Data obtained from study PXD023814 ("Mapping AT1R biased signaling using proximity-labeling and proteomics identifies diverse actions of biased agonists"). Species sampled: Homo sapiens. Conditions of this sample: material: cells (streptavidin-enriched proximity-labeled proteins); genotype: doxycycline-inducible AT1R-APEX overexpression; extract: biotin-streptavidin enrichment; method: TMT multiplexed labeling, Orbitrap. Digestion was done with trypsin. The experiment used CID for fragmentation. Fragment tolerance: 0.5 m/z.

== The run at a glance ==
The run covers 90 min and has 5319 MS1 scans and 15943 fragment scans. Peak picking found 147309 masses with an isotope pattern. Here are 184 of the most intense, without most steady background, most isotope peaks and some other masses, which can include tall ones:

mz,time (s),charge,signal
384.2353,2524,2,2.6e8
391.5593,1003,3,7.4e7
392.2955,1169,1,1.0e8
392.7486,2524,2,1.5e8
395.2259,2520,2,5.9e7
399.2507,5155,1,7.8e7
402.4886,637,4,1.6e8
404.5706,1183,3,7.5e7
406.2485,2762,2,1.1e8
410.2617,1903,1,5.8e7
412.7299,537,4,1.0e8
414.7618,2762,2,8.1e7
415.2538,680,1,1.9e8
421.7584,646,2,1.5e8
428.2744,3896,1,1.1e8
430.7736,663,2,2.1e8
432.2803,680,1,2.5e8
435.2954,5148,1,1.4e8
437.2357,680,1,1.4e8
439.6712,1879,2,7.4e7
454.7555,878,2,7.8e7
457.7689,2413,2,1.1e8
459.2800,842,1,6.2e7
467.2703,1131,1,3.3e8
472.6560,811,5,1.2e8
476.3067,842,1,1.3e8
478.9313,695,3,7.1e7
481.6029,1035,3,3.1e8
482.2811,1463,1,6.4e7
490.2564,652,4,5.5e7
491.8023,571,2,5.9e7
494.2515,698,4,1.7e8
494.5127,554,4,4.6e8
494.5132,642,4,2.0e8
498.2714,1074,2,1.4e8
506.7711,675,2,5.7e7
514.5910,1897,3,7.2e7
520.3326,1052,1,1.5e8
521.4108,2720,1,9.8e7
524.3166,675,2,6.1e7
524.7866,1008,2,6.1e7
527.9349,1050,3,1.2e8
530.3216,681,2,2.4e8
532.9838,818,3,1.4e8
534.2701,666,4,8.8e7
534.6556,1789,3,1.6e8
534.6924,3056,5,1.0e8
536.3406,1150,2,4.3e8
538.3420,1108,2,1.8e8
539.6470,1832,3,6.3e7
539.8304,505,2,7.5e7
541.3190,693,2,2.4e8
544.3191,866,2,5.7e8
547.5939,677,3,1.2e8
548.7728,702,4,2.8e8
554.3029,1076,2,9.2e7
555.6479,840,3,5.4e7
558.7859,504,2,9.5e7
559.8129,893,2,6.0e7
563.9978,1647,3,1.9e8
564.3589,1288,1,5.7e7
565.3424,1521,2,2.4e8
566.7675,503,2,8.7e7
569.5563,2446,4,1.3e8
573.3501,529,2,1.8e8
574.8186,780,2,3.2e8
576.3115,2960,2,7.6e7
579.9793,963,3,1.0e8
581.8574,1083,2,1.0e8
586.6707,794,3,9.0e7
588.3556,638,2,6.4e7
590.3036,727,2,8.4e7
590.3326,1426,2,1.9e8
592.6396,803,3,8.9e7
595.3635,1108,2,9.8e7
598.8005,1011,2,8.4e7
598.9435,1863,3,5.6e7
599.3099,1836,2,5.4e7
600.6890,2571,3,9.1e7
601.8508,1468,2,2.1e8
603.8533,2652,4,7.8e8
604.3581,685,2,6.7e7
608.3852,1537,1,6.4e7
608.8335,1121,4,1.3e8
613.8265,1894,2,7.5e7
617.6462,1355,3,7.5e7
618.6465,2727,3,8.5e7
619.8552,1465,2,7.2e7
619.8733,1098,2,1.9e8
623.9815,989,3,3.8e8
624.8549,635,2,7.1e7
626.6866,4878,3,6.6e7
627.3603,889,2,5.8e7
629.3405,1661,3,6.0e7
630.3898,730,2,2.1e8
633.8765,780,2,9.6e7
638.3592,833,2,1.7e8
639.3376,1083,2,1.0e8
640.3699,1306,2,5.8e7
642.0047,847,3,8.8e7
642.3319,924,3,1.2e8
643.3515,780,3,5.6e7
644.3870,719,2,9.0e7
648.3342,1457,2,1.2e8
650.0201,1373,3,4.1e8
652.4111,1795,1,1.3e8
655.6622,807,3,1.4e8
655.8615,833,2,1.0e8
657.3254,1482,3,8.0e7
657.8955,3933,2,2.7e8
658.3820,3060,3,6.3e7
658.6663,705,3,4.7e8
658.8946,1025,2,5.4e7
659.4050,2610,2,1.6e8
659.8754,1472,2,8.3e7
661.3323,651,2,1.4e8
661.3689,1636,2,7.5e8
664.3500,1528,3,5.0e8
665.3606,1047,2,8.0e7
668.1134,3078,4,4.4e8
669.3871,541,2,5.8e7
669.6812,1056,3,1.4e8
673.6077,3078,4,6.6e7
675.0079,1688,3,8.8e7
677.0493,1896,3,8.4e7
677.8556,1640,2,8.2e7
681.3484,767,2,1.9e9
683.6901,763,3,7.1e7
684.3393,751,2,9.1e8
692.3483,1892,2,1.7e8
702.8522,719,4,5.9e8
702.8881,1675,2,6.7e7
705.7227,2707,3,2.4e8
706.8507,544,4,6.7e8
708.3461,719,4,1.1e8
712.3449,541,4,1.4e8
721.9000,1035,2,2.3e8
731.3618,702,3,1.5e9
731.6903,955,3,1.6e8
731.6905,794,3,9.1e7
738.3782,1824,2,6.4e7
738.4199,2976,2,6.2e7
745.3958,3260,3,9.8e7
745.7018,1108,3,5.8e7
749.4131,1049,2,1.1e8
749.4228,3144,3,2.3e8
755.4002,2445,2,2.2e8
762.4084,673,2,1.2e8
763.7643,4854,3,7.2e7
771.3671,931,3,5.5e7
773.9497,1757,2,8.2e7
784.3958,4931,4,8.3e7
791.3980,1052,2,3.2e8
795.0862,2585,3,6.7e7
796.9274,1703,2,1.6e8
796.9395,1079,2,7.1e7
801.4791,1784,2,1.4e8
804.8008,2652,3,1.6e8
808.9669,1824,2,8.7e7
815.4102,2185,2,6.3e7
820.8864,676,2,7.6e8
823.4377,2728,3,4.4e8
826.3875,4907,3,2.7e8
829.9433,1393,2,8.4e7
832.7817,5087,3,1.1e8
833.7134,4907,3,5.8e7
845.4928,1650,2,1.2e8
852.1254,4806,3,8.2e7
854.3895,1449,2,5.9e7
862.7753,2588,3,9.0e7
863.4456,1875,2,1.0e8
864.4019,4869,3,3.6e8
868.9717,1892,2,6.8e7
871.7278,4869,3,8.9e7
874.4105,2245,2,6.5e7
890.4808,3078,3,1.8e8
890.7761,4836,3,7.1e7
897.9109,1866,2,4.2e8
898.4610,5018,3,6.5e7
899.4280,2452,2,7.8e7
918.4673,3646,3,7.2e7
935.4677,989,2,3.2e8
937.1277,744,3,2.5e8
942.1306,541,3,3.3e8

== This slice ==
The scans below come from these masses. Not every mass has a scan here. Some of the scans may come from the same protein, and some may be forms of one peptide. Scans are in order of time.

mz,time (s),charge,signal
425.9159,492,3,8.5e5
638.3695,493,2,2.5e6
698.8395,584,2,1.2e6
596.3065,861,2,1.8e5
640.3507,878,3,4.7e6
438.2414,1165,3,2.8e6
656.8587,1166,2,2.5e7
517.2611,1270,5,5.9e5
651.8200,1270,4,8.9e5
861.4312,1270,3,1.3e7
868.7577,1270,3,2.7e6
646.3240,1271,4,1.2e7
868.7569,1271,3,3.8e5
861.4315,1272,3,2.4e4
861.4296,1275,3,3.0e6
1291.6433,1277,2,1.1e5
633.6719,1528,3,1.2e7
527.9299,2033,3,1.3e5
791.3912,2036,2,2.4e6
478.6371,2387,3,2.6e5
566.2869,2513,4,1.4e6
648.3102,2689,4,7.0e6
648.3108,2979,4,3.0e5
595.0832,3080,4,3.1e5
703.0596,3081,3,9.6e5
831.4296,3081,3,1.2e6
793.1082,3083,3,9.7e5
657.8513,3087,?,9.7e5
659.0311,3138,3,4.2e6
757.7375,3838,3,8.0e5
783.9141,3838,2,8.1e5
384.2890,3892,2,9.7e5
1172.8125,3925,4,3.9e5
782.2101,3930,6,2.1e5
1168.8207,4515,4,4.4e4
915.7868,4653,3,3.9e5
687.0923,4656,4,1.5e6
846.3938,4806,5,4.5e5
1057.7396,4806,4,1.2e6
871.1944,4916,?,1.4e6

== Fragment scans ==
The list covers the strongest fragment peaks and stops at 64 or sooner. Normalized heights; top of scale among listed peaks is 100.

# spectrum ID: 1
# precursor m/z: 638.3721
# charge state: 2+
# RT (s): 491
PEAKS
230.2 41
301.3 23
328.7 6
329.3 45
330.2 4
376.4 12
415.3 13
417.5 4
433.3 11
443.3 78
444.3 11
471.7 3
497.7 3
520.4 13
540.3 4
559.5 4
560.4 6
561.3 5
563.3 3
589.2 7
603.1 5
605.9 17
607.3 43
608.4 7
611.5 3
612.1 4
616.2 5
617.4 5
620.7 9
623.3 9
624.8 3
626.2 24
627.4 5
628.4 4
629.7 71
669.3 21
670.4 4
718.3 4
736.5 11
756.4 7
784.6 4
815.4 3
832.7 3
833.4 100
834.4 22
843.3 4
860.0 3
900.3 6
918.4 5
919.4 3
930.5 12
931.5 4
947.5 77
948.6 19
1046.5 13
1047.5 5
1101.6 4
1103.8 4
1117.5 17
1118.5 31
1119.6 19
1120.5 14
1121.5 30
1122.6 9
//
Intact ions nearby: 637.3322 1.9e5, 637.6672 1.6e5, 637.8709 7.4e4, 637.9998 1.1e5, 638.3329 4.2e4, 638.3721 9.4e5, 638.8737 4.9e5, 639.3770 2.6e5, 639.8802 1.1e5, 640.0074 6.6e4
Peak identities: y1 +K(tmt) = 376.4, y2 +G = 433.3, y3 +S = 520.4, y4 +S = 607.3, y5 +E = 736.5, y6 +P = 833.4, y7 +N = 947.5, b1 +(tmt)-V = 329.3, b2 +N = 443.3, b3 +P = 540.3, b4 +E = 669.3, b5 +S = 756.4, b7 +SG = 900.3, y7-NH3 = 930.5, a1 = 301.3, a2 or y2-H2O = 415.3, prec-H2O²⁺ = 629.7, b2 M+1 = 444.3, y4 M+1 = 608.4, b4 M+1 = 670.4, y6 M+1 = 834.4, y7-NH3 M+1 = 931.5, y7 M+1 = 948.6
Rank 1: (tmt)-VNPESSGK(tmt) (prob. 99%)
Source protein: G protein-regulated inducer of neurite outgrowth 1 (GPRIN1, Q7Z2K8)

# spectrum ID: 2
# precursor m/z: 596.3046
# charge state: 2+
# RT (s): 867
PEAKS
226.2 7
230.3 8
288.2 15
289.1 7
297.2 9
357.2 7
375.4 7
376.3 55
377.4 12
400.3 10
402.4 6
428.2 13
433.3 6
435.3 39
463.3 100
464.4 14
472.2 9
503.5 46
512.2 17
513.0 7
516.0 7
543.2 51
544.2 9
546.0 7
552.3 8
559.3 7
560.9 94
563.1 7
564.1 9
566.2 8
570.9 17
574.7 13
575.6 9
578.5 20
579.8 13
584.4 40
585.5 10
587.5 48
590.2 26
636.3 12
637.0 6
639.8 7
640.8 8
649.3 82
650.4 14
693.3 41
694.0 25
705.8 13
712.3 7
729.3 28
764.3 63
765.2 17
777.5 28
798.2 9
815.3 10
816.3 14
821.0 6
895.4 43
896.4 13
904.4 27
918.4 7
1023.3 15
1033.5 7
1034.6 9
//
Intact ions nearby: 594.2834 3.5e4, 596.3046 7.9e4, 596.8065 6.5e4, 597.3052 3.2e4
Peak identities: y1 +K(tmt) = 376.3, y2 +S = 463.3, y3 +W = 649.3, y4 +D = 764.3, y5 +M = 895.4, y6 +Q = 1023.3, y6²⁺ = 512.2, y7²⁺ +P = 560.9, b3 +APQ = 297.2, b4 +M = 428.2, b5 +D = 543.2, b6 +W = 729.3, b7 +S = 816.3, b6-NH3 = 712.3, b7-H2O = 798.2, prec-H2O²⁺ = 587.5, y1 M+1 = 377.4, y2 M+1 = 464.4, b5 M+1 = 544.2, y3 M+1 = 650.4, y4 M+1 = 765.2, y5 M+1 = 896.4
Rank 1: APQMDWSK(tmt) (prob. 99%)
Source protein: Na(+)/H(+) exchange regulatory cofactor NHE-RF1 (NHERF1, O14745)

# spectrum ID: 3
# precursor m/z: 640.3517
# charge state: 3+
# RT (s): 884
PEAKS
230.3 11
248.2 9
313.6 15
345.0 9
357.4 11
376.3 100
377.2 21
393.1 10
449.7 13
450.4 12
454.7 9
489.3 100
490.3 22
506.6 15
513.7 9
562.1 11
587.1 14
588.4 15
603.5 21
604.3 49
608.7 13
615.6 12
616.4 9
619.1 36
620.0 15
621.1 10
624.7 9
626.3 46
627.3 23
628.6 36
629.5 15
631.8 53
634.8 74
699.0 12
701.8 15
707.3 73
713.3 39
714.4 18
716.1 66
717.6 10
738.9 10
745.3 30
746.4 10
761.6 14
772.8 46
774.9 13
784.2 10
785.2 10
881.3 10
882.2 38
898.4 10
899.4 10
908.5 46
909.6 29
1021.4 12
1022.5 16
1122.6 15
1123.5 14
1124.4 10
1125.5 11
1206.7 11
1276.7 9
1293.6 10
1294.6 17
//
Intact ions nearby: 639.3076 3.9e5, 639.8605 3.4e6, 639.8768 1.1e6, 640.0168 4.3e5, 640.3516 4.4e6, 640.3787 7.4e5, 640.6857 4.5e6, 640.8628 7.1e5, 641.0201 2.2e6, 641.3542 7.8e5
Peak identities: y1 +K(tmt) = 376.3, y2 +I = 489.3, y3 +H = 626.3, y3²⁺ = 313.6, y4 +S = 713.3, y4²⁺ = 357.4, y6 +NA = 898.4, y6²⁺ = 449.7, y7²⁺ +I = 506.6, b5 = 745.3, b6 +Y = 908.5, b6²⁺ = 454.7, b7 +I = 1021.4, b9 +NA = 1206.7, b9²⁺ = 604.3, b10 +S = 1293.6, b11²⁺ +H = 716.1, b12²⁺ +I = 772.8, b11-H2O²⁺ or b11-NH3²⁺ = 707.3, y1 M+1 = 377.2, y2 M+1 = 490.3, y3 M+1 = 627.3, y4 M+1 = 714.4, b5 M+1 = 746.4, b6 M+1 = 909.6
Rank 1: (tmt)-ENNTGYINASHIK(tmt) (prob. 99%)
Source protein: Tyrosine-protein phosphatase non-receptor type 14 (PTPN14, Q15678) (or a close relative)

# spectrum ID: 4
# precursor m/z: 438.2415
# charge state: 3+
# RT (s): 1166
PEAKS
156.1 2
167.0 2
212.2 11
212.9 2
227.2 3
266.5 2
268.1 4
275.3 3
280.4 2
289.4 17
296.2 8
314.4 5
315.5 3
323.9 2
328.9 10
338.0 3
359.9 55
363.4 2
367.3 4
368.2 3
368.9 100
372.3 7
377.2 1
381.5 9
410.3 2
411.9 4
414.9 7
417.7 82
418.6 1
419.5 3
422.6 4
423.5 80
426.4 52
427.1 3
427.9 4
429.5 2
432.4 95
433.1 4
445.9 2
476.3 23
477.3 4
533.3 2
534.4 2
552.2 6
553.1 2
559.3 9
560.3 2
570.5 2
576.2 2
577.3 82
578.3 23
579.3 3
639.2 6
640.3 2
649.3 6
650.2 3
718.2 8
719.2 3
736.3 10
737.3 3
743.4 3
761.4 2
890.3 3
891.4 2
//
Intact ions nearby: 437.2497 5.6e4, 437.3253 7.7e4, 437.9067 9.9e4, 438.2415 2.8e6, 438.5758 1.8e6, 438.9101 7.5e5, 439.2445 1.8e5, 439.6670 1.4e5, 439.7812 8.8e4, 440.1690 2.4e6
Peak identities: y4²⁺ = 212.2, y5 +E = 552.2, y6 +S = 639.2, y7 +P = 736.3, y7²⁺ = 368.9, b1 +(tmt)-F = 377.2, b2 +V = 476.3, b3 +T = 577.3, b3²⁺ = 289.4, b5 +PS = 761.4, b5²⁺ = 381.5, y7-H2O²⁺ = 359.9, b3-H2O = 559.3, b5-H2O = 743.4, prec-H2O³⁺ = 432.4, b2 M+1 = 477.3, y5 M+1 = 553.1, b3-H2O M+1 = 560.3, b3 M+1 = 578.3, y6 M+1 = 640.3, y7 M+1 = 737.3
Rank 1: (tmt)-FVTPSEPVAH (prob. 99%)
Source protein: Insulin receptor substrate 4 (IRS4, O14654)

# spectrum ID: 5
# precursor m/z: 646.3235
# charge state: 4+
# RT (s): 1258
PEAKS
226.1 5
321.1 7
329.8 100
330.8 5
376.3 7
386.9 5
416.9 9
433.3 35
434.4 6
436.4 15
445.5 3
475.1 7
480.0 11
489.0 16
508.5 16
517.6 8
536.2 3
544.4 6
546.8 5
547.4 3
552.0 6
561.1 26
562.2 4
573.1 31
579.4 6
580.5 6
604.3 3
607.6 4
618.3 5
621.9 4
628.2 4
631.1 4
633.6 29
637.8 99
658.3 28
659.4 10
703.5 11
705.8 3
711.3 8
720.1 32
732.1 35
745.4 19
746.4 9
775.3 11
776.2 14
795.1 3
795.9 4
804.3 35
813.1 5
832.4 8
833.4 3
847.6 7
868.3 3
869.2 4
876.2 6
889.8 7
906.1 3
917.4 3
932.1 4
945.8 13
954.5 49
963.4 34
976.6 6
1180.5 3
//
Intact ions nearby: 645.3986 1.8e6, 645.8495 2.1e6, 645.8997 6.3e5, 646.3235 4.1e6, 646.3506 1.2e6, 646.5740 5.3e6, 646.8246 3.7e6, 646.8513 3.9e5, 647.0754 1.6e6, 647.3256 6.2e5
Peak identities: y1 +K(tmt) = 376.3, y2 +G = 433.3, y4 +PQ = 658.3, y4²⁺ = 329.8, y7²⁺ +EGN = 480.0, y9²⁺ +GE = 573.1, y11²⁺ +NF = 703.5, y12²⁺ +G = 732.1, y13²⁺ +S = 775.3, b5 = 745.4, b6 +S = 832.4, b6²⁺ = 416.9, b13²⁺ = 720.1, b18²⁺ = 963.4, b16-H2O²⁺ = 868.3, a4 = 618.3, y2 M+1 = 434.4, y4 M+1 = 659.4, b5 M+1 = 746.4, b6 M+1 = 833.4
Rank 1: (tmt)-LSSEVSGSGSGNFGEEGNPQGK(tmt) (prob. 99%)
Source protein: Insulin receptor substrate 4 (IRS4, O14654)

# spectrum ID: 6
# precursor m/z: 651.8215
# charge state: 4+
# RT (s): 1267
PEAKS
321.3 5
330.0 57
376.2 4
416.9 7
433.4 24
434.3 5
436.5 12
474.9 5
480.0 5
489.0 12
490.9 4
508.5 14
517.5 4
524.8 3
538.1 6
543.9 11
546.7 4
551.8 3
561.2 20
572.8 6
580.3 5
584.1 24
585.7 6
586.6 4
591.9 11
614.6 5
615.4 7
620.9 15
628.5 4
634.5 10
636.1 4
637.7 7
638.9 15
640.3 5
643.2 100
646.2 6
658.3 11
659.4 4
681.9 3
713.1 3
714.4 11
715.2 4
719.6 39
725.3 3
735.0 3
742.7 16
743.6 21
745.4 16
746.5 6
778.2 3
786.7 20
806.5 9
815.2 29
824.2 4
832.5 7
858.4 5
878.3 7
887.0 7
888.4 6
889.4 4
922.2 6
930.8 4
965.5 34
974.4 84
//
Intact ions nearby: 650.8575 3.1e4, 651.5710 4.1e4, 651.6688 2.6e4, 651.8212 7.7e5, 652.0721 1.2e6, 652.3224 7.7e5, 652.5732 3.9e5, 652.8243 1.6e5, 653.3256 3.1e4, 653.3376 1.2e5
Relative to scan 5, the neutral mass is about 21.99 Da heavier. Recurring here: scan 5's b5, b6, b13²⁺, y1, y2, y4 and y4²⁺. Moved by the same mass, divided by the ion's charge: scan 5's y9²⁺ to 584.1, y11²⁺ to 714.4, y12²⁺ to 742.7, y13²⁺ to 786.7.
Peak identities: y1 +K(tmt) = 376.2, y2 +G = 433.4, y3 +Q = 561.2, y4 +P = 658.3, y4²⁺ = 330.0, y9²⁺ = 584.1, y11²⁺ +NF = 714.4, y12²⁺ +G = 742.7, y13²⁺ +S = 786.7, y15²⁺ +SG = 858.4, y16²⁺ +G = 887.0, b5 = 745.4, b6 +S = 832.5, b13²⁺ = 719.6, y14²⁺ or b15-H2O²⁺ = 815.2, y2 M+1 = 434.3, y4 M+1 = 659.4, b5 M+1 = 746.5
Rank 1: (tmt)-LSSEVSGSGSGNFGEEGNPQGK(tmt) with a sodium ion in place of a proton (+21.982 Da) (unlocalised) (prob. 90%)
Source protein: Insulin receptor substrate 4 (IRS4, O14654)

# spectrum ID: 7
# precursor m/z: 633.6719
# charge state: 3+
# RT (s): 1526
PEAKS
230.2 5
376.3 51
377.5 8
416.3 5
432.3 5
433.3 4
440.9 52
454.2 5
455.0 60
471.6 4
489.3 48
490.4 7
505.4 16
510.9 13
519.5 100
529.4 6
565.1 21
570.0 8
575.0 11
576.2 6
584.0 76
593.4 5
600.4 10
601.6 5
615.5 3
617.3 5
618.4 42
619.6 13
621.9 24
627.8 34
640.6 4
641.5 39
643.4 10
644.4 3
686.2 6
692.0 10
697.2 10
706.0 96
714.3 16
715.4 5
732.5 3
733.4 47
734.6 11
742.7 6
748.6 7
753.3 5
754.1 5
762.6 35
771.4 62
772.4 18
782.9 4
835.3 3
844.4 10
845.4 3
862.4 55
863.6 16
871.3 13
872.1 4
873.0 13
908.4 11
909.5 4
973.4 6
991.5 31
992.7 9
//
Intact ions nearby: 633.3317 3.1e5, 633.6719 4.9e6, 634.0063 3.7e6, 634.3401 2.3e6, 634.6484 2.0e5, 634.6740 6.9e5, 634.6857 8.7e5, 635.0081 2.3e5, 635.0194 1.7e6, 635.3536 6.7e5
Peak identities: y1 +K(tmt) = 376.3, y2 +L = 489.3, y3 +E = 618.4, y4 +D = 733.4, y5 +E = 862.4, y6 +E = 991.5, y7²⁺ +H = 565.1, y8²⁺ +G = 593.4, b1 +(tmt)-W = 416.3, b2 +I = 529.4, b3 +N = 643.4, b4 +A = 714.3, b5 +G = 771.4, b6 +H = 908.4, b6²⁺ = 455.0, b7²⁺ +E = 519.5, b8²⁺ +E = 584.0, b9²⁺ +D = 641.5, b10²⁺ +E = 706.0, b11²⁺ +L = 762.6, y3-H2O = 600.4, y5-H2O = 844.4, b8-H2O²⁺ = 575.0, prec-H2O³⁺ = 627.8, y1 M+1 = 377.5, y2 M+1 = 490.4, y3-H2O M+1 = 601.6, b3 M+1 = 644.4, y4 M+1 = 734.6, b5 M+1 = 772.4, y5 M+1 = 863.6, b6 M+1 = 909.5, y6 M+1 = 992.7
Rank 1: (tmt)-WINAGHEEDELK(tmt) (prob. 99%)
Source protein: MAP/microtubule affinity-regulating kinase 3 (MARK3, P27448)

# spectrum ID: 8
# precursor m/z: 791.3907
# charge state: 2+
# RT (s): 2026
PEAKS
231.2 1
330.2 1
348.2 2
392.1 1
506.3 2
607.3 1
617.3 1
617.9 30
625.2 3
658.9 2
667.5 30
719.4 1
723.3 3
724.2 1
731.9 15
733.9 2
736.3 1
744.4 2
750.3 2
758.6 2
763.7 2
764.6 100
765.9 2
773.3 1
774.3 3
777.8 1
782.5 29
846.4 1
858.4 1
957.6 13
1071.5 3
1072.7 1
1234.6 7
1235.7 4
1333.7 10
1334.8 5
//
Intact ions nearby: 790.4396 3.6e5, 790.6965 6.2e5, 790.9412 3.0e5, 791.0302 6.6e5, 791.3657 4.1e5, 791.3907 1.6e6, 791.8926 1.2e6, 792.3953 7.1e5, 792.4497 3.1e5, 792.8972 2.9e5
Peak identities: y3 +VET = 348.2, y5 +NY = 625.2, b4 = 744.4, b5 +N = 858.4, b6 +V = 957.6, b7 +N = 1071.5, b8 +Y = 1234.6, b9 +V = 1333.7, y5-H2O = 607.3, prec-H2O²⁺ = 782.5, b7 M+1 = 1072.7, b8 M+1 = 1235.7, b9 M+1 = 1334.8
Rank 1: (tmt)-AEQWNVNYVET (prob. 99%)
Source protein: Ras-related protein Ral-A (RALA, P11233)

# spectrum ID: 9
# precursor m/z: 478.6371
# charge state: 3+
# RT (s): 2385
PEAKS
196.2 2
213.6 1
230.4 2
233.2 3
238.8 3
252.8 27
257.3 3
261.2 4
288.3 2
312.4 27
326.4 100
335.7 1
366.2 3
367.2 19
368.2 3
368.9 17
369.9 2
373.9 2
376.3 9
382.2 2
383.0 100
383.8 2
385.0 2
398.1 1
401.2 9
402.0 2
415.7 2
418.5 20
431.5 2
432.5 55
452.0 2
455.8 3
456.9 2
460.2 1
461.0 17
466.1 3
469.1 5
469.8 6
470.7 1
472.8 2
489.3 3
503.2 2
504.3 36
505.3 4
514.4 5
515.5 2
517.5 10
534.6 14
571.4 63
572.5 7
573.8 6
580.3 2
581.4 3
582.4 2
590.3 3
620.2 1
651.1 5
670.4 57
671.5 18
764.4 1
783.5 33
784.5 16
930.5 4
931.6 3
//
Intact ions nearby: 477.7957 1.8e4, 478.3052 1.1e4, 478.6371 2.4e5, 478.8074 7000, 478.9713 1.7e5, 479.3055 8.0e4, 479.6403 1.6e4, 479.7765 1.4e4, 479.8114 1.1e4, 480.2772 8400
Peak identities: y3 +LLR = 401.2, y4 +L = 514.4, y5 +G = 571.4, y6 +V = 670.4, y7 +L = 783.5, y8 +F = 930.5, y9²⁺ +H = 534.6, b1 +(tmt)-H = 367.2, b2 +H = 504.3, b2²⁺ = 252.8, b3²⁺ +F = 326.4, b5²⁺ +LV = 432.5, b6²⁺ +G = 461.0, b7²⁺ +L = 517.5, b4²⁺ or b8³⁺ = 383.0, b1 M+1 = 368.2, y3 M+1 = 402.0, b2 M+1 = 505.3, y4 M+1 = 515.5, y5 M+1 = 572.5, y6 M+1 = 671.5, y7 M+1 = 784.5, y8 M+1 = 931.6
Rank 1: (tmt)-HHFLVGLLLR (prob. 99%)
Source protein: Dedicator of cytokinesis protein 11 (DOCK11, Q5JSL3)

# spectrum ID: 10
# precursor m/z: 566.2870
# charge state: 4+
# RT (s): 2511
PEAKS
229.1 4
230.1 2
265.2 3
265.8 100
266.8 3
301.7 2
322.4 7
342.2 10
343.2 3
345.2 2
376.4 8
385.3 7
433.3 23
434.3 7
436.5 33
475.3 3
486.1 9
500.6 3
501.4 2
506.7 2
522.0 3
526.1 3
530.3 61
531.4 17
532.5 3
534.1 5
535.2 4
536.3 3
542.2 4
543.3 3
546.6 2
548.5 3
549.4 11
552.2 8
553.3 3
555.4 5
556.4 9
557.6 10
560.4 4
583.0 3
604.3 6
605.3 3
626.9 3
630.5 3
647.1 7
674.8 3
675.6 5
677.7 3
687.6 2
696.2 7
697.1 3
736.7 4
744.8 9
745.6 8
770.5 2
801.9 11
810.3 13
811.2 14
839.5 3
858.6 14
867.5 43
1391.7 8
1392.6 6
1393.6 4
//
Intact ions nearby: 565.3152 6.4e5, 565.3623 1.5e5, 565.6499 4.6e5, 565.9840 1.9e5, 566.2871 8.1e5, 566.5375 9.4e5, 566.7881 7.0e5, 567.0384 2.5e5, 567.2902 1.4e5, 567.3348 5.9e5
Peak identities: y1 +K(tmt) = 376.4, y2 +G = 433.3, y3 +P = 530.3, y3²⁺ = 265.8, y4²⁺ +L = 322.4, y6²⁺ +PM = 436.5, y7²⁺ +V = 486.1, y10²⁺ +SEY = 675.6, b4 = 385.3, b13 = 1391.7, b14²⁺ +P = 744.8, b15²⁺ +M = 810.3, b6-H2O = 552.2, b11-H2O²⁺ = 556.4, y2 M+1 = 434.3, y3 M+1 = 531.4, b13 M+1 = 1392.6
Rank 1: SSPLGQNDNSEYVPMLPGK(tmt) (prob. 90%)
Source protein: Insulin receptor substrate 4 (IRS4, O14654)

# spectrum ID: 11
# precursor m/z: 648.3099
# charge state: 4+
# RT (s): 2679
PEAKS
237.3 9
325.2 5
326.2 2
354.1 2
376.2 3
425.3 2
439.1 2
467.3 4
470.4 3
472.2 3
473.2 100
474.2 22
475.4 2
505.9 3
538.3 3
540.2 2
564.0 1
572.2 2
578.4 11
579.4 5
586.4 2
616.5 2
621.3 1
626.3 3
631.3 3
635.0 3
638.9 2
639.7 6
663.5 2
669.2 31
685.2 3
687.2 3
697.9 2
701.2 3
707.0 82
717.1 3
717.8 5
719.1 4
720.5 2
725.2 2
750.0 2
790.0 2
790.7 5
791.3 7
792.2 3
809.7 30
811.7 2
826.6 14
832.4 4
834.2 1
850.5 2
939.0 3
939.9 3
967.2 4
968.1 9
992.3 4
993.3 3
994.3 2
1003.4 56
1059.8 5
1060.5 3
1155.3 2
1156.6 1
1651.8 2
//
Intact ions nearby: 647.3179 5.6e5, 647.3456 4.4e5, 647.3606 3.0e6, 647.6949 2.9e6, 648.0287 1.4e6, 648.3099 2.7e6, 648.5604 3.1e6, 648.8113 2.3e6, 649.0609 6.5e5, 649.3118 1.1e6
Peak identities: y1 +K(tmt) = 376.2, y2 +P = 473.2, y2²⁺ = 237.3, y3 +I = 586.4, y8²⁺ = 470.4, y9²⁺ +A = 505.9, b7 = 992.3, b8 +Y = 1155.3, b8²⁺ = 578.4, b12 = 1651.8, b12²⁺ = 826.6, b15²⁺ +PGA = 939.0, b17²⁺ +GA = 1003.4, y2 M+1 = 474.2
Rank 1: (tmt)-DNDSESDYMFM(ox)APGAGAIPK(tmt) (prob. 75%); (tmt)-DNDSESDYM(ox)FMAPGAGAIPK(tmt) (prob. 15%)
Too few site-determining ions to place the modification firmly.
Source protein: Insulin receptor substrate 4 (IRS4, O14654)

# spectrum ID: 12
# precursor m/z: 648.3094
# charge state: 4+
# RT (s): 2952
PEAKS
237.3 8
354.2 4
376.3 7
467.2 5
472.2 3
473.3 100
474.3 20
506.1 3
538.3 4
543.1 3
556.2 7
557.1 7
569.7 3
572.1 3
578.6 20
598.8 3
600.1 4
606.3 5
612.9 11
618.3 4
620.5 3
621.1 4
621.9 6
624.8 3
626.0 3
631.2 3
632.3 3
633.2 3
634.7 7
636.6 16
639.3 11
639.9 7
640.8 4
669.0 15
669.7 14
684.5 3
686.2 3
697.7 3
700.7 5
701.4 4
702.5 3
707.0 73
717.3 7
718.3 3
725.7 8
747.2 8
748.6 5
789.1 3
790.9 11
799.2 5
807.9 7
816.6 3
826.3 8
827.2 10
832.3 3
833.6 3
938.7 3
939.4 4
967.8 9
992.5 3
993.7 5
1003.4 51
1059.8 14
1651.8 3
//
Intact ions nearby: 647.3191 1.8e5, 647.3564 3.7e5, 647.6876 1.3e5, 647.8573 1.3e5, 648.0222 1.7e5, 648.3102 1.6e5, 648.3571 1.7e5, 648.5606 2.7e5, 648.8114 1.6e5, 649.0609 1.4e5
Peak identities: y1 +K(tmt) = 376.3, y2 +P = 473.3, y2²⁺ = 237.3, b7 = 992.5, b10²⁺ +YMF = 717.3, b11²⁺ +M(ox) = 790.9, b12 +A = 1651.8, b12²⁺ = 826.3, b16²⁺ = 967.8, b18²⁺ +AI = 1059.8, y4-H2O = 639.3, y2 M+1 = 474.3
Rank 1: (tmt)-DNDSESDYMFM(ox)APGAGAIPK(tmt) (prob. 60%); (tmt)-DNDSESDYM(ox)FMAPGAGAIPK(tmt) (prob. 30%)
Too few site-determining ions to place the modification firmly.
Source protein: Insulin receptor substrate 4 (IRS4, O14654)

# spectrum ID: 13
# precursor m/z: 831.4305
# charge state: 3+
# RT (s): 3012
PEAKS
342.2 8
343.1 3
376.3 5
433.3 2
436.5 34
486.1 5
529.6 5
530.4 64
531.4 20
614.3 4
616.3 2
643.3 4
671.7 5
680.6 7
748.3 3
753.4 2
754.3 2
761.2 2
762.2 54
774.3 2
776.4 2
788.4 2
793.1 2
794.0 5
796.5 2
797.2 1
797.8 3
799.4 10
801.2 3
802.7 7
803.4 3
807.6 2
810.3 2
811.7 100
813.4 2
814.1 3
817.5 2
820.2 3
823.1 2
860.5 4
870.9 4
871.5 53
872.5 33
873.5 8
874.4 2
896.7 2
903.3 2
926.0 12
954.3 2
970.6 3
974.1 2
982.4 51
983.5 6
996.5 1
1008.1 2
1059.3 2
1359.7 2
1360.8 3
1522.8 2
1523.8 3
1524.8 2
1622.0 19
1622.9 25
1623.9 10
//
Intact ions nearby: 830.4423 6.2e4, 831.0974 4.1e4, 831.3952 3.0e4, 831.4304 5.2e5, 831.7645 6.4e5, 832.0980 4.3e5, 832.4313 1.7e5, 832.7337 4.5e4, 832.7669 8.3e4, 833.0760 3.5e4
Compared with scan 10, the neutral mass is about 230.15 Da heavier. Recurring here: scan 10's y2, y3, y6²⁺ and y7²⁺. Moved by the same mass: scan 10's b13 to 1622.0.
Peak identities: y2 +GK(tmt) = 433.3, y3 +P = 530.4, y4 +L = 643.3, y6 +PM = 871.5, y6²⁺ = 436.5, y7 +V = 970.6, y7²⁺ = 486.1, b4 = 614.3, b6 +GQ = 799.4, b11 = 1359.7, b11²⁺ = 680.6, b12²⁺ +Y = 762.2, b13 +V = 1622.0, b13²⁺ = 811.7, b16²⁺ +PML = 982.4, y3 M+1 = 531.4, y6 M+1 = 872.5
Rank 1: (tmt)-SSPLGQNDN(deam)SEYVPMLPGK(tmt) (prob. 55%); (tmt)-SSPLGQN(deam)DNSEYVPMLPGK(tmt) (prob. 40%)
Too few site-determining ions to place the modification firmly.
Source protein: Insulin receptor substrate 4 (IRS4, O14654)

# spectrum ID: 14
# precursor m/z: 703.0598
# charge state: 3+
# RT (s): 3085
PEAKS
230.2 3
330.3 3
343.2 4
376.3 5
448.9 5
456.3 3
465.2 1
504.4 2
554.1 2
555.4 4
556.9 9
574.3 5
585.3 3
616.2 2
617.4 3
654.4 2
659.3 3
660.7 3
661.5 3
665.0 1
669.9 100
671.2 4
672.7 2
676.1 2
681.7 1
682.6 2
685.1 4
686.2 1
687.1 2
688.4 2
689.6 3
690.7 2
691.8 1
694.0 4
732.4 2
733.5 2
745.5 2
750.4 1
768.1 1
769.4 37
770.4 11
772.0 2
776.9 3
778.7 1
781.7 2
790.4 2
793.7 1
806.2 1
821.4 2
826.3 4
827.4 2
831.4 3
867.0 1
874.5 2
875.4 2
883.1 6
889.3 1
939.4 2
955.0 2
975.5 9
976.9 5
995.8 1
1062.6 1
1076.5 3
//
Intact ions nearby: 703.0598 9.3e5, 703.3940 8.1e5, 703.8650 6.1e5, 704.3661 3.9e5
Peak identities: y1 +K(tmt) = 376.3, y3 +LQ = 617.4, y5 +EQ = 874.5, y7²⁺ +TD(na) = 556.9, y9²⁺ +PE = 669.9, y11²⁺ +VD = 776.9, y13²⁺ +LV = 883.1, b1 +(tmt)-L = 343.2, b2 +L = 456.3, b3 +V = 555.4, b5 +VD = 769.4, b5 M+1 = 770.4
Rank 1: (tmt)-LLVVDPETDEQLQK(tmt) with a sodium ion in place of a proton (+21.982 Da) (unlocalised) (prob. 90%)
Source protein: Na(+)/H(+) exchange regulatory cofactor NHE-RF1 (NHERF1, O14745)

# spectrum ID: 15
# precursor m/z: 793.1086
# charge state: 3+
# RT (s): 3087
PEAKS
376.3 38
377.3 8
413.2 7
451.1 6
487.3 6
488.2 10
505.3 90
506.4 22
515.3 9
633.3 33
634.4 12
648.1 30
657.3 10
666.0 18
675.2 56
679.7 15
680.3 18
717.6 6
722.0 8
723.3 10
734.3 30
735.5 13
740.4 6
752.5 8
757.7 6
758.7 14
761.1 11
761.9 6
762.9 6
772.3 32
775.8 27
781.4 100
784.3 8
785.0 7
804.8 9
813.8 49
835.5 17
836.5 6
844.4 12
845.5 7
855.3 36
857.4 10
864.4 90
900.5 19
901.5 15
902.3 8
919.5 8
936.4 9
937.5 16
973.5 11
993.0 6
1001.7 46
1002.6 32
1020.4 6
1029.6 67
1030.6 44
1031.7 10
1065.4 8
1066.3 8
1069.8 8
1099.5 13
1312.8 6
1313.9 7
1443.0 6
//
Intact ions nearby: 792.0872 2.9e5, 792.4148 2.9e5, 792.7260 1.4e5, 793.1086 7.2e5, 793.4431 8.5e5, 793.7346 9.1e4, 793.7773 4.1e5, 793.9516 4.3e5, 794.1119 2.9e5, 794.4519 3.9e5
Peak identities: y1 +K(tmt) = 376.3, y2 +E = 505.3, y3 +Q = 633.3, y4 +T = 734.3, y5 +T = 835.5, y6 +T = 936.4, y10²⁺ = 675.2, b6 = 900.5, b7 +E = 1029.6, b10 +PSV = 1312.8, b10²⁺ = 657.3, b12²⁺ +ET = 772.3, b15²⁺ +TTQ = 937.5, b16²⁺ +E = 1001.7, y2-H2O = 487.3, y2-NH3 = 488.2, y6-NH3 = 919.5, y10-H2O²⁺ = 666.0, b10-H2O²⁺ = 648.1, b12-H2O²⁺ = 762.9, y1 M+1 = 377.3, y2 M+1 = 506.4, y3 M+1 = 634.4, y4 M+1 = 735.5, y5 M+1 = 836.5, b7 M+1 = 1030.6
Rank 1: (tmt)-ITLTEIEPSVETTTQEK(tmt) (prob. 99%)
Source protein: Reticulon-1 (RTN1, Q16799)

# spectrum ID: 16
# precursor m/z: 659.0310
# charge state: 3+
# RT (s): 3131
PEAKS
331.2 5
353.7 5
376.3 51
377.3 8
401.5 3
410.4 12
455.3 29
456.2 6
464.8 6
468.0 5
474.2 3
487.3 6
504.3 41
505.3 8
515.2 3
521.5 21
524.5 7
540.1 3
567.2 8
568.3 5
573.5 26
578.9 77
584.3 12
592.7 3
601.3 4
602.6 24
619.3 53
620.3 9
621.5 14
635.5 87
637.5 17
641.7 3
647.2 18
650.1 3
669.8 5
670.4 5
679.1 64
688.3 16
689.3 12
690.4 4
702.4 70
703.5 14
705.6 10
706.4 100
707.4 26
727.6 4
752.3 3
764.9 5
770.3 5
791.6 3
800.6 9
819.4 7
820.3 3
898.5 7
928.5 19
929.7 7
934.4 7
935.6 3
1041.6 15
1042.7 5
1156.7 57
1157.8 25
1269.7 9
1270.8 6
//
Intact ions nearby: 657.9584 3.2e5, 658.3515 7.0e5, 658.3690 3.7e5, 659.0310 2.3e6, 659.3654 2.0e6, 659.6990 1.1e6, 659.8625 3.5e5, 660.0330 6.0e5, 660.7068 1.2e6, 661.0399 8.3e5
Peak identities: y1 +K(tmt) = 376.3, y2 +Q = 504.3, y3 +D = 619.3, y4 +S = 706.4, y5 +I = 819.4, y5²⁺ = 410.4, y6 +D = 934.4, y6²⁺ = 468.0, y7²⁺ +L = 524.5, y9²⁺ +PE = 637.5, b2 +(tmt)-PF = 474.2, b3 +V = 573.5, b4 +E = 702.4, b6 +PE = 928.5, b6²⁺ = 464.8, b7 +L = 1041.6, b7²⁺ = 521.5, b8 +D = 1156.7, b8²⁺ = 578.9, b9 +I = 1269.7, b9²⁺ = 635.5, b10²⁺ +S = 679.1, b12²⁺ +DQ = 800.6, y2-NH3 = 487.3, y3-H2O = 601.3, y4-H2O = 688.3, b11-H2O²⁺ = 727.6, y1 M+1 = 377.3, y2 M+1 = 505.3, y3 M+1 = 620.3, b4 M+1 = 703.5, y4 M+1 = 707.4, y5 M+1 = 820.3, b6 M+1 = 929.7, y6 M+1 = 935.6, b7 M+1 = 1042.7, b8 M+1 = 1157.8, b9 M+1 = 1270.8
Rank 1: (tmt)-PFVEPELDISDQK(tmt) (prob. 99%)
Source protein: MAP/microtubule affinity-regulating kinase 3 (MARK3, P27448)

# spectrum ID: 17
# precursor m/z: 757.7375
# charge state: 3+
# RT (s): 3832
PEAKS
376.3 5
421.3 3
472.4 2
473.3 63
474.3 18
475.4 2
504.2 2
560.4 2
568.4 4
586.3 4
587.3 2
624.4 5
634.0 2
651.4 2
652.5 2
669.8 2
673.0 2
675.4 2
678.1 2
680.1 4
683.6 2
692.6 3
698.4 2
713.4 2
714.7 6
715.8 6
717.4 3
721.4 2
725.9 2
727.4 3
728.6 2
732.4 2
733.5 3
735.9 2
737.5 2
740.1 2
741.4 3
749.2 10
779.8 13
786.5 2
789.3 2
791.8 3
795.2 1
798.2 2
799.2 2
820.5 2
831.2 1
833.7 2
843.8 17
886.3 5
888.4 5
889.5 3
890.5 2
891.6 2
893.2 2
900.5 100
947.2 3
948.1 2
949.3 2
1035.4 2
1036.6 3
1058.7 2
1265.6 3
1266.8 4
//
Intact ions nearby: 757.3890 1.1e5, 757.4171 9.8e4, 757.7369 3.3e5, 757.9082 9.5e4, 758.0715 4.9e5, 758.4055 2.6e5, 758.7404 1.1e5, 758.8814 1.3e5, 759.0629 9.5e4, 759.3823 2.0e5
Peak identities: y1 +K(tmt) = 376.3, y2 +P = 473.3, y3 +I = 586.3, y9²⁺ = 692.6, b5 = 789.3, b6 +V = 888.4, b9 +FTE = 1265.6, b11²⁺ +YE = 779.8, b9-H2O²⁺ = 624.4, b12²⁺ or y5 = 843.8, y2 M+1 = 474.3, y3 M+1 = 587.3, b6 M+1 = 889.5
Rank 1: (tmt)-LEEGMVFTEYEQIPK(tmt) (prob. 99%)
Source protein: Tyrosine-protein phosphatase non-receptor type 14 (PTPN14, Q15678)

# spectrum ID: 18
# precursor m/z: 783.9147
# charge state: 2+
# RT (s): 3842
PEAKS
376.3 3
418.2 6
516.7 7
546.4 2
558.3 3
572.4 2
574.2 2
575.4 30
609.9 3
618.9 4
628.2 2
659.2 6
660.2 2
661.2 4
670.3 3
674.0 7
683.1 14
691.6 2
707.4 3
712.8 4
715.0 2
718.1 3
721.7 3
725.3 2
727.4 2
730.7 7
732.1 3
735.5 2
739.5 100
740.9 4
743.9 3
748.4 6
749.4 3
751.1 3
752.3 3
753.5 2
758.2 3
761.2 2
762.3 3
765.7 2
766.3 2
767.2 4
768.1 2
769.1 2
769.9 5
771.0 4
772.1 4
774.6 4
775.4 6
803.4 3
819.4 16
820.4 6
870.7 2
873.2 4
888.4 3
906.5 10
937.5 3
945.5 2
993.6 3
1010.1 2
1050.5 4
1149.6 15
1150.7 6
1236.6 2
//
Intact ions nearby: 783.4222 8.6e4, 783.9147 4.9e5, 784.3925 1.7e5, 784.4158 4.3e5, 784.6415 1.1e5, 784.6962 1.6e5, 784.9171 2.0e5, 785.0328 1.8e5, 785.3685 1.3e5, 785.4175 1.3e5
Peak identities: y4 = 418.2, y8 = 748.4, b5 = 819.4, b6 +S = 906.5, b7 +S = 993.6, b8 +G = 1050.5, b9 +V = 1149.6, b10 +S = 1236.6, y10-NH3 = 945.5, b6-H2O = 888.4, y8 M+1 = 749.4, b5 M+1 = 820.4, b9 M+1 = 1150.7
Rank 1: (tmt)-IFDDVSSGVSQLA (prob. 99%)
Source protein: ADP-ribosylation factor GTPase-activating protein 1 (ARFGAP1, Q8N6T3)

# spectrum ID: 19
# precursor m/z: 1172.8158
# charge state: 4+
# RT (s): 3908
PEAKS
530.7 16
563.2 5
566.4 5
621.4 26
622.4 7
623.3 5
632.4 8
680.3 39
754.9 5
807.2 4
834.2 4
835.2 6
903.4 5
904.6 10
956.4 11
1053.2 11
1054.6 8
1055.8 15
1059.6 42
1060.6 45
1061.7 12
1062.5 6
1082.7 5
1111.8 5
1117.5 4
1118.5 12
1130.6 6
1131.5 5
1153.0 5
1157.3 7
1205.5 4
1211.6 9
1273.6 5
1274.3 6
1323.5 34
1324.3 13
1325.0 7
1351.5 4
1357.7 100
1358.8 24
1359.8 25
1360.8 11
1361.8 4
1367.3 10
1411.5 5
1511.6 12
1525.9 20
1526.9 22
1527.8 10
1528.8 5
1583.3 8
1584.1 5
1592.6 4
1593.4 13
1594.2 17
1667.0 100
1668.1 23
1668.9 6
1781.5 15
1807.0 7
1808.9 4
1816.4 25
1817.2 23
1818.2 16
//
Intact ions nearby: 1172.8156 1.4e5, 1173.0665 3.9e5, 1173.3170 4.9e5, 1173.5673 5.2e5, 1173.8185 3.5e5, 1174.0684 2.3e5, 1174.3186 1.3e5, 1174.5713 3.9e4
Peak identities: y4 = 621.4, y8 = 1059.6, y8²⁺ = 530.7, y9 +A = 1130.6, y11²⁺ +PM = 680.3, y13²⁺ +YM(ox) = 835.2, b3 +(tmt)-AFD = 563.2, b11 = 1525.9, b18²⁺ = 1117.5, b27²⁺ = 1592.6, b27-H2O²⁺ = 1583.3, y4 M+1 = 622.4, y9 M+1 = 1131.5, b11 M+1 = 1526.9
Rank 1: (tmt)-AFDEDEDDPYVPMRPGVATPLVSSSDYM(ox)PMAPQNVSASK(tmt) (prob. 70%); (tmt)-AFDEDEDDPYVPMRPGVATPLVSSSDYMPM(ox)APQNVSASK(tmt) (prob. 10%); (tmt)-AFDEDEDDPYVPM(ox)RPGVATPLVSSSDYMPMAPQNVSASK(tmt) (prob. 10%)
Too few site-determining ions to place the modification firmly.
Source protein: Insulin receptor substrate 4 (IRS4, O14654)

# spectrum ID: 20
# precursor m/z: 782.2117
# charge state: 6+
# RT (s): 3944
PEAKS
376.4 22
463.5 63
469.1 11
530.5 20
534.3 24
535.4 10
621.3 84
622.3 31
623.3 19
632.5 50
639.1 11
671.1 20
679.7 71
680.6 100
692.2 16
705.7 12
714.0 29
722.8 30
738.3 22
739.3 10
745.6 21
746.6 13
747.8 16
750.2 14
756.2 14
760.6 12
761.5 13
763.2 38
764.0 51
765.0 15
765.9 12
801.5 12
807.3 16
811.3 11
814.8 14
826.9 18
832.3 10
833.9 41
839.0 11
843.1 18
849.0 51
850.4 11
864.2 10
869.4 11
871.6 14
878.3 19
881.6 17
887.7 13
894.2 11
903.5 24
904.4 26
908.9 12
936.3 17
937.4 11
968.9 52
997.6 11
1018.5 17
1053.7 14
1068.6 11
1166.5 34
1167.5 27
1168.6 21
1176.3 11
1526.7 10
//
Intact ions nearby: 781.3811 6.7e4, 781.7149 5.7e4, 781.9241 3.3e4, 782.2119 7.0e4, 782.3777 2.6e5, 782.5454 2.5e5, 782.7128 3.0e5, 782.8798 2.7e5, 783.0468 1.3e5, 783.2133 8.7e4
Peak identities: y1 +K(tmt) = 376.4, y2 +S = 463.5, y3 +A = 534.3, y4 +S = 621.3, y8²⁺ = 530.5, y12²⁺ = 745.6, b4 = 692.2, b5 +D = 807.3, b6 +E = 936.3, b8 +DD = 1166.5, b9²⁺ +P = 632.5, b19²⁺ = 1176.3, y4 M+1 = 622.3, b6 M+1 = 937.4, b8 M+1 = 1167.5
Rank 1: (tmt)-AFDEDEDDPYVPM(ox)RPGVATPLVSSSDYMPMAPQNVSASK(tmt) (prob. 60%); (tmt)-AFDEDEDDPYVPMRPGVATPLVSSSDYM(ox)PMAPQNVSASK(tmt) (prob. 20%); (tmt)-AFDEDEDDPYVPMRPGVATPLVSSSDYMPM(ox)APQNVSASK(tmt) (prob. 5%)
Too few site-determining ions to place the modification firmly.
Source protein: Insulin receptor substrate 4 (IRS4, O14654)

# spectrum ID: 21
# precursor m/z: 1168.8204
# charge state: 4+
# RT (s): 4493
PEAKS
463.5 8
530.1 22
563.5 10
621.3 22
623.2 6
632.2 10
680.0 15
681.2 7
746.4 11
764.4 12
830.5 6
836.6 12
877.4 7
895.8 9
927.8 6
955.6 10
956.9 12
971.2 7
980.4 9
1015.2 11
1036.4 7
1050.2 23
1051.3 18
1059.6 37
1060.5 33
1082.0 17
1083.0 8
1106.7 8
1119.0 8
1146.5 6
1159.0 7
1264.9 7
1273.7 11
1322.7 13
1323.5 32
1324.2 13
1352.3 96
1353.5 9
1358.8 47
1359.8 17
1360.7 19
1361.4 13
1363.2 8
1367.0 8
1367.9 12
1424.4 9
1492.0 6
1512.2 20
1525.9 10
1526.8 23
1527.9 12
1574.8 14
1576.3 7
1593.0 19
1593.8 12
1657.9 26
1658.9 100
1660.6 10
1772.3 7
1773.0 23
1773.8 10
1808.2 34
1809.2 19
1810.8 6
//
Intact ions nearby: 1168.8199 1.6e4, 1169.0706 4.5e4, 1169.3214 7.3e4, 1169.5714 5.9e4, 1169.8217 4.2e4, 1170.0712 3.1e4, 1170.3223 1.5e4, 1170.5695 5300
Peak identities: y2 +SK(tmt) = 463.5, y4 +SA = 621.3, y8 = 1059.6, y11 +PMA = 1358.8, y11²⁺ = 680.0, y15²⁺ = 927.8, y17²⁺ +SS = 1015.2, y27²⁺ = 1525.9, y28³⁺ +P = 1050.2, b3 +(tmt)-AFD = 563.5, b13²⁺ = 877.4, b14²⁺ +R = 955.6, b17²⁺ +PGV = 1082.0, b22²⁺ = 1322.7, b28²⁺ = 1657.9, b30²⁺ +PM = 1772.3, b19-H2O²⁺ = 1159.0, y11 M+1 = 1359.8
Rank 1: (tmt)-AFDEDEDDPYVPMRPGVATPLVSSSDYMPMAPQNVSASK(tmt) (prob. 90%)
Source protein: Insulin receptor substrate 4 (IRS4, O14654)

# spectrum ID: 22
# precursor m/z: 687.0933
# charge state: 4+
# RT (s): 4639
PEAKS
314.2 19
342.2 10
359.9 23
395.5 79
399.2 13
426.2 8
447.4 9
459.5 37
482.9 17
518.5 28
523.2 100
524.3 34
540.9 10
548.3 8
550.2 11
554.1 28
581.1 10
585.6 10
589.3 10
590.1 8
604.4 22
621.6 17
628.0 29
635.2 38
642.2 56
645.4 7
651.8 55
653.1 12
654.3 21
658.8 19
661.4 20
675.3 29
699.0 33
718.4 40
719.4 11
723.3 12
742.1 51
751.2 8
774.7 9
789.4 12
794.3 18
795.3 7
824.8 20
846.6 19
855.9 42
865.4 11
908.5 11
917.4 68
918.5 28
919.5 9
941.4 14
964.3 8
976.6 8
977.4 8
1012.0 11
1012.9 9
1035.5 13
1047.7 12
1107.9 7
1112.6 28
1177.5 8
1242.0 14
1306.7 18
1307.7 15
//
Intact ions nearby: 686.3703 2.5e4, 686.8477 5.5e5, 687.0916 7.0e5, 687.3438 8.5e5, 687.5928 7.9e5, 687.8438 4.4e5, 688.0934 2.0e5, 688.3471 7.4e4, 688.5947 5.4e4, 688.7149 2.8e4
Peak identities: y3 +PFY = 426.2, y4 +P = 523.2, y6 +AE = 723.3, y7 +A = 794.3, y8 +A = 865.4, b3 +(tmt)-C(cam)GT = 548.3, b4 +L = 661.4, b5 +G = 718.4, b6 +A = 789.4, b6²⁺ = 395.5, b7 +Q = 917.4, b18²⁺ = 941.4, b19²⁺ +A = 976.6, b20²⁺ +A = 1012.0, b21²⁺ +A = 1047.7, y4 M+1 = 524.3, b5 M+1 = 719.4, y7 M+1 = 795.3, b7 M+1 = 918.5
Rank 1: (tmt)-C(cam)GTLGAQPDGEPAALAAAAAAEPPFY (prob. 90%)
Source protein: Insulin receptor substrate 4 (IRS4, O14654)

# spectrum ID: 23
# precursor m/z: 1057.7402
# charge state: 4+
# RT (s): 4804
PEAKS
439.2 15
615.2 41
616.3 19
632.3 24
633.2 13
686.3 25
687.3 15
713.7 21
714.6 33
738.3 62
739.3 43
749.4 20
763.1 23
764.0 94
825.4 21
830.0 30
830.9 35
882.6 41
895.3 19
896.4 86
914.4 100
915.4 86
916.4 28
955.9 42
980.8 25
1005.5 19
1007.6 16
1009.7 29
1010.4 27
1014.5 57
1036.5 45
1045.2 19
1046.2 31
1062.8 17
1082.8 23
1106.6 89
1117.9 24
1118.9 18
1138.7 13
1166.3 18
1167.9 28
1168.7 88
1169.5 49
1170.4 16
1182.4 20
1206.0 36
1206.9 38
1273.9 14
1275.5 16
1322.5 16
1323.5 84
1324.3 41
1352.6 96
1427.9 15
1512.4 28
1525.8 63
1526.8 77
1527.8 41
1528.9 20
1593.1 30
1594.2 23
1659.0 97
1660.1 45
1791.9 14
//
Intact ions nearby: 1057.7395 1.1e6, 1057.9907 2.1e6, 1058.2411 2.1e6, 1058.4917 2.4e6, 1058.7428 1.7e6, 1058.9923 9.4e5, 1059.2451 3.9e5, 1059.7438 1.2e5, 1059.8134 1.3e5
Compared with scan 21, the neutral mass is about 444.32 Da lighter. Shared peaks include scan 21's b14²⁺ and b22²⁺. Shifted by that mass: that scan's y8 to 615.2 (y6 here), y11 to 914.4 (y9 here).
Peak identities: y6 = 615.2, y7 +A = 686.3, y9 +PM = 914.4, y10 +M = 1045.2, y12 +DY = 1323.5, y26²⁺ = 1352.6, b8 = 1166.3, b9²⁺ +P = 632.3, b10²⁺ +Y = 713.7, b11 +V = 1525.8, b14²⁺ +PMR = 955.9, b18²⁺ = 1117.9, b19²⁺ +T = 1167.9, b22²⁺ +PLV = 1322.5, y6 M+1 = 616.3, y12 M+1 = 1324.3
Rank 1: (tmt)-AFDEDEDDPYVPMRPGVATPLVSSSDYMPMAPQNVSA (prob. 90%)
Source protein: Insulin receptor substrate 4 (IRS4, O14654)

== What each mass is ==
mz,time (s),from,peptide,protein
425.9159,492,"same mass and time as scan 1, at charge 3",(tmt)-VNPESSGK(tmt),GPRIN1
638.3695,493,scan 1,(tmt)-VNPESSGK(tmt),GPRIN1
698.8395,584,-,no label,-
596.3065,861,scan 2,APQMDWSK(tmt),NHERF1
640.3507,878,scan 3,(tmt)-ENNTGYINASHIK(tmt),PTPN14 (or a close relative)
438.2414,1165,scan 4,(tmt)-FVTPSEPVAH,IRS4
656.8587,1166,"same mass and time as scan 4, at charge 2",(tmt)-FVTPSEPVAH,IRS4
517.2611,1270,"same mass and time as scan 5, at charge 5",(tmt)-LSSEVSGSGSGNFGEEGNPQGK(tmt),IRS4
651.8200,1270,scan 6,(tmt)-LSSEVSGSGSGNFGEEGNPQGK(tmt) with a sodium ion in place of a proton (+21.982 Da); the site is not settled,IRS4
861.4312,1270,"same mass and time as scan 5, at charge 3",(tmt)-LSSEVSGSGSGNFGEEGNPQGK(tmt),IRS4
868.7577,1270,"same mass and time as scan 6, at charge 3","(tmt)-LSSEVSGSGSGNFGEEGNPQGK(tmt) plus a sodium ion in place of a proton (+21.982 Da), site not determined",IRS4
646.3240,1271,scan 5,(tmt)-LSSEVSGSGSGNFGEEGNPQGK(tmt),IRS4
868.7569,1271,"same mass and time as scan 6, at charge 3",(tmt)-LSSEVSGSGSGNFGEEGNPQGK(tmt) + a sodium ion in place of a proton (+21.982 Da) (site open),IRS4
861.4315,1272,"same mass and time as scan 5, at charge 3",(tmt)-LSSEVSGSGSGNFGEEGNPQGK(tmt),IRS4
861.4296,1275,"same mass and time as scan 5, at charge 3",(tmt)-LSSEVSGSGSGNFGEEGNPQGK(tmt),IRS4
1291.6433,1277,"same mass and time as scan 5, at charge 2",(tmt)-LSSEVSGSGSGNFGEEGNPQGK(tmt),IRS4
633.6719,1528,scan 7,(tmt)-WINAGHEEDELK(tmt),MARK3
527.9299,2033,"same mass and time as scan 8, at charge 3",(tmt)-AEQWNVNYVET,RALA
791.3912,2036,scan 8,(tmt)-AEQWNVNYVET,RALA
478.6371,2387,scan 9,(tmt)-HHFLVGLLLR,DOCK11
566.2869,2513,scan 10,SSPLGQNDNSEYVPMLPGK(tmt),IRS4
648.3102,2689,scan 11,(tmt)-DNDSESDYMFM(ox)APGAGAIPK(tmt) (site uncertain),IRS4
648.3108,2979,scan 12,(tmt)-DNDSESDYMFM(ox)APGAGAIPK(tmt) (site uncertain),IRS4
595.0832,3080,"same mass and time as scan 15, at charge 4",(tmt)-ITLTEIEPSVETTTQEK(tmt),RTN1
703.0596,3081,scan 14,(tmt)-LLVVDPETDEQLQK(tmt) with a sodium ion in place of a proton (+21.982 Da); the site is not settled,NHERF1
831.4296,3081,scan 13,(tmt)-SSPLGQNDN(deam)SEYVPMLPGK(tmt) (site uncertain),IRS4
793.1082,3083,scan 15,(tmt)-ITLTEIEPSVETTTQEK(tmt),RTN1
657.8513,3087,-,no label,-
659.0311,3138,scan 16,(tmt)-PFVEPELDISDQK(tmt),MARK3
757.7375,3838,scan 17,(tmt)-LEEGMVFTEYEQIPK(tmt),PTPN14
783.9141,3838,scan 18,(tmt)-IFDDVSSGVSQLA,ARFGAP1
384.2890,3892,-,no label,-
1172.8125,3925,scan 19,(tmt)-AFDEDEDDPYVPMRPGVATPLVSSSDYM(ox)PMAPQNVSASK(tmt) (site uncertain),IRS4
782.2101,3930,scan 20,(tmt)-AFDEDEDDPYVPM(ox)RPGVATPLVSSSDYMPMAPQNVSASK(tmt) (site uncertain),IRS4
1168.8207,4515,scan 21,(tmt)-AFDEDEDDPYVPMRPGVATPLVSSSDYMPMAPQNVSASK(tmt),IRS4
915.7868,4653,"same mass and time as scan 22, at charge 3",(tmt)-C(cam)GTLGAQPDGEPAALAAAAAAEPPFY,IRS4
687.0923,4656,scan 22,(tmt)-C(cam)GTLGAQPDGEPAALAAAAAAEPPFY,IRS4
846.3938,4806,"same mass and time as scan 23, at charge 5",(tmt)-AFDEDEDDPYVPMRPGVATPLVSSSDYMPMAPQNVSA,IRS4
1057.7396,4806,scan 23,(tmt)-AFDEDEDDPYVPMRPGVATPLVSSSDYMPMAPQNVSA,IRS4
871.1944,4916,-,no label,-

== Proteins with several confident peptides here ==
- Scans 2 and 14: 2 peptides of Na(+)/H(+) exchange regulatory cofactor NHE-RF1 (NHERF1, O14745). These scans cover residues 88-101 and 343-350 of its 358 residues.
- Scans 3 and 17: 2 peptides of Tyrosine-protein phosphatase non-receptor type 14 (PTPN14, Q15678). These scans cover residues 904-918 and 957-969 of its 1187 residues. 1 of the peptides could also come from a close relative.
- Scans 4, 5, 6, 10, 11, 12, 13, 19, 20, 21, 22 and 23: 7 peptides of Insulin receptor substrate 4 (IRS4, O14654). These scans cover residues 206-231, 399-408, 456-477, 691-729, 772-791 and 817-835 of its 1257 residues.
- Scans 7 and 16: 2 peptides of MAP/microtubule affinity-regulating kinase 3 (MARK3, P27448). These scans cover residues 306-330 of its 753 residues.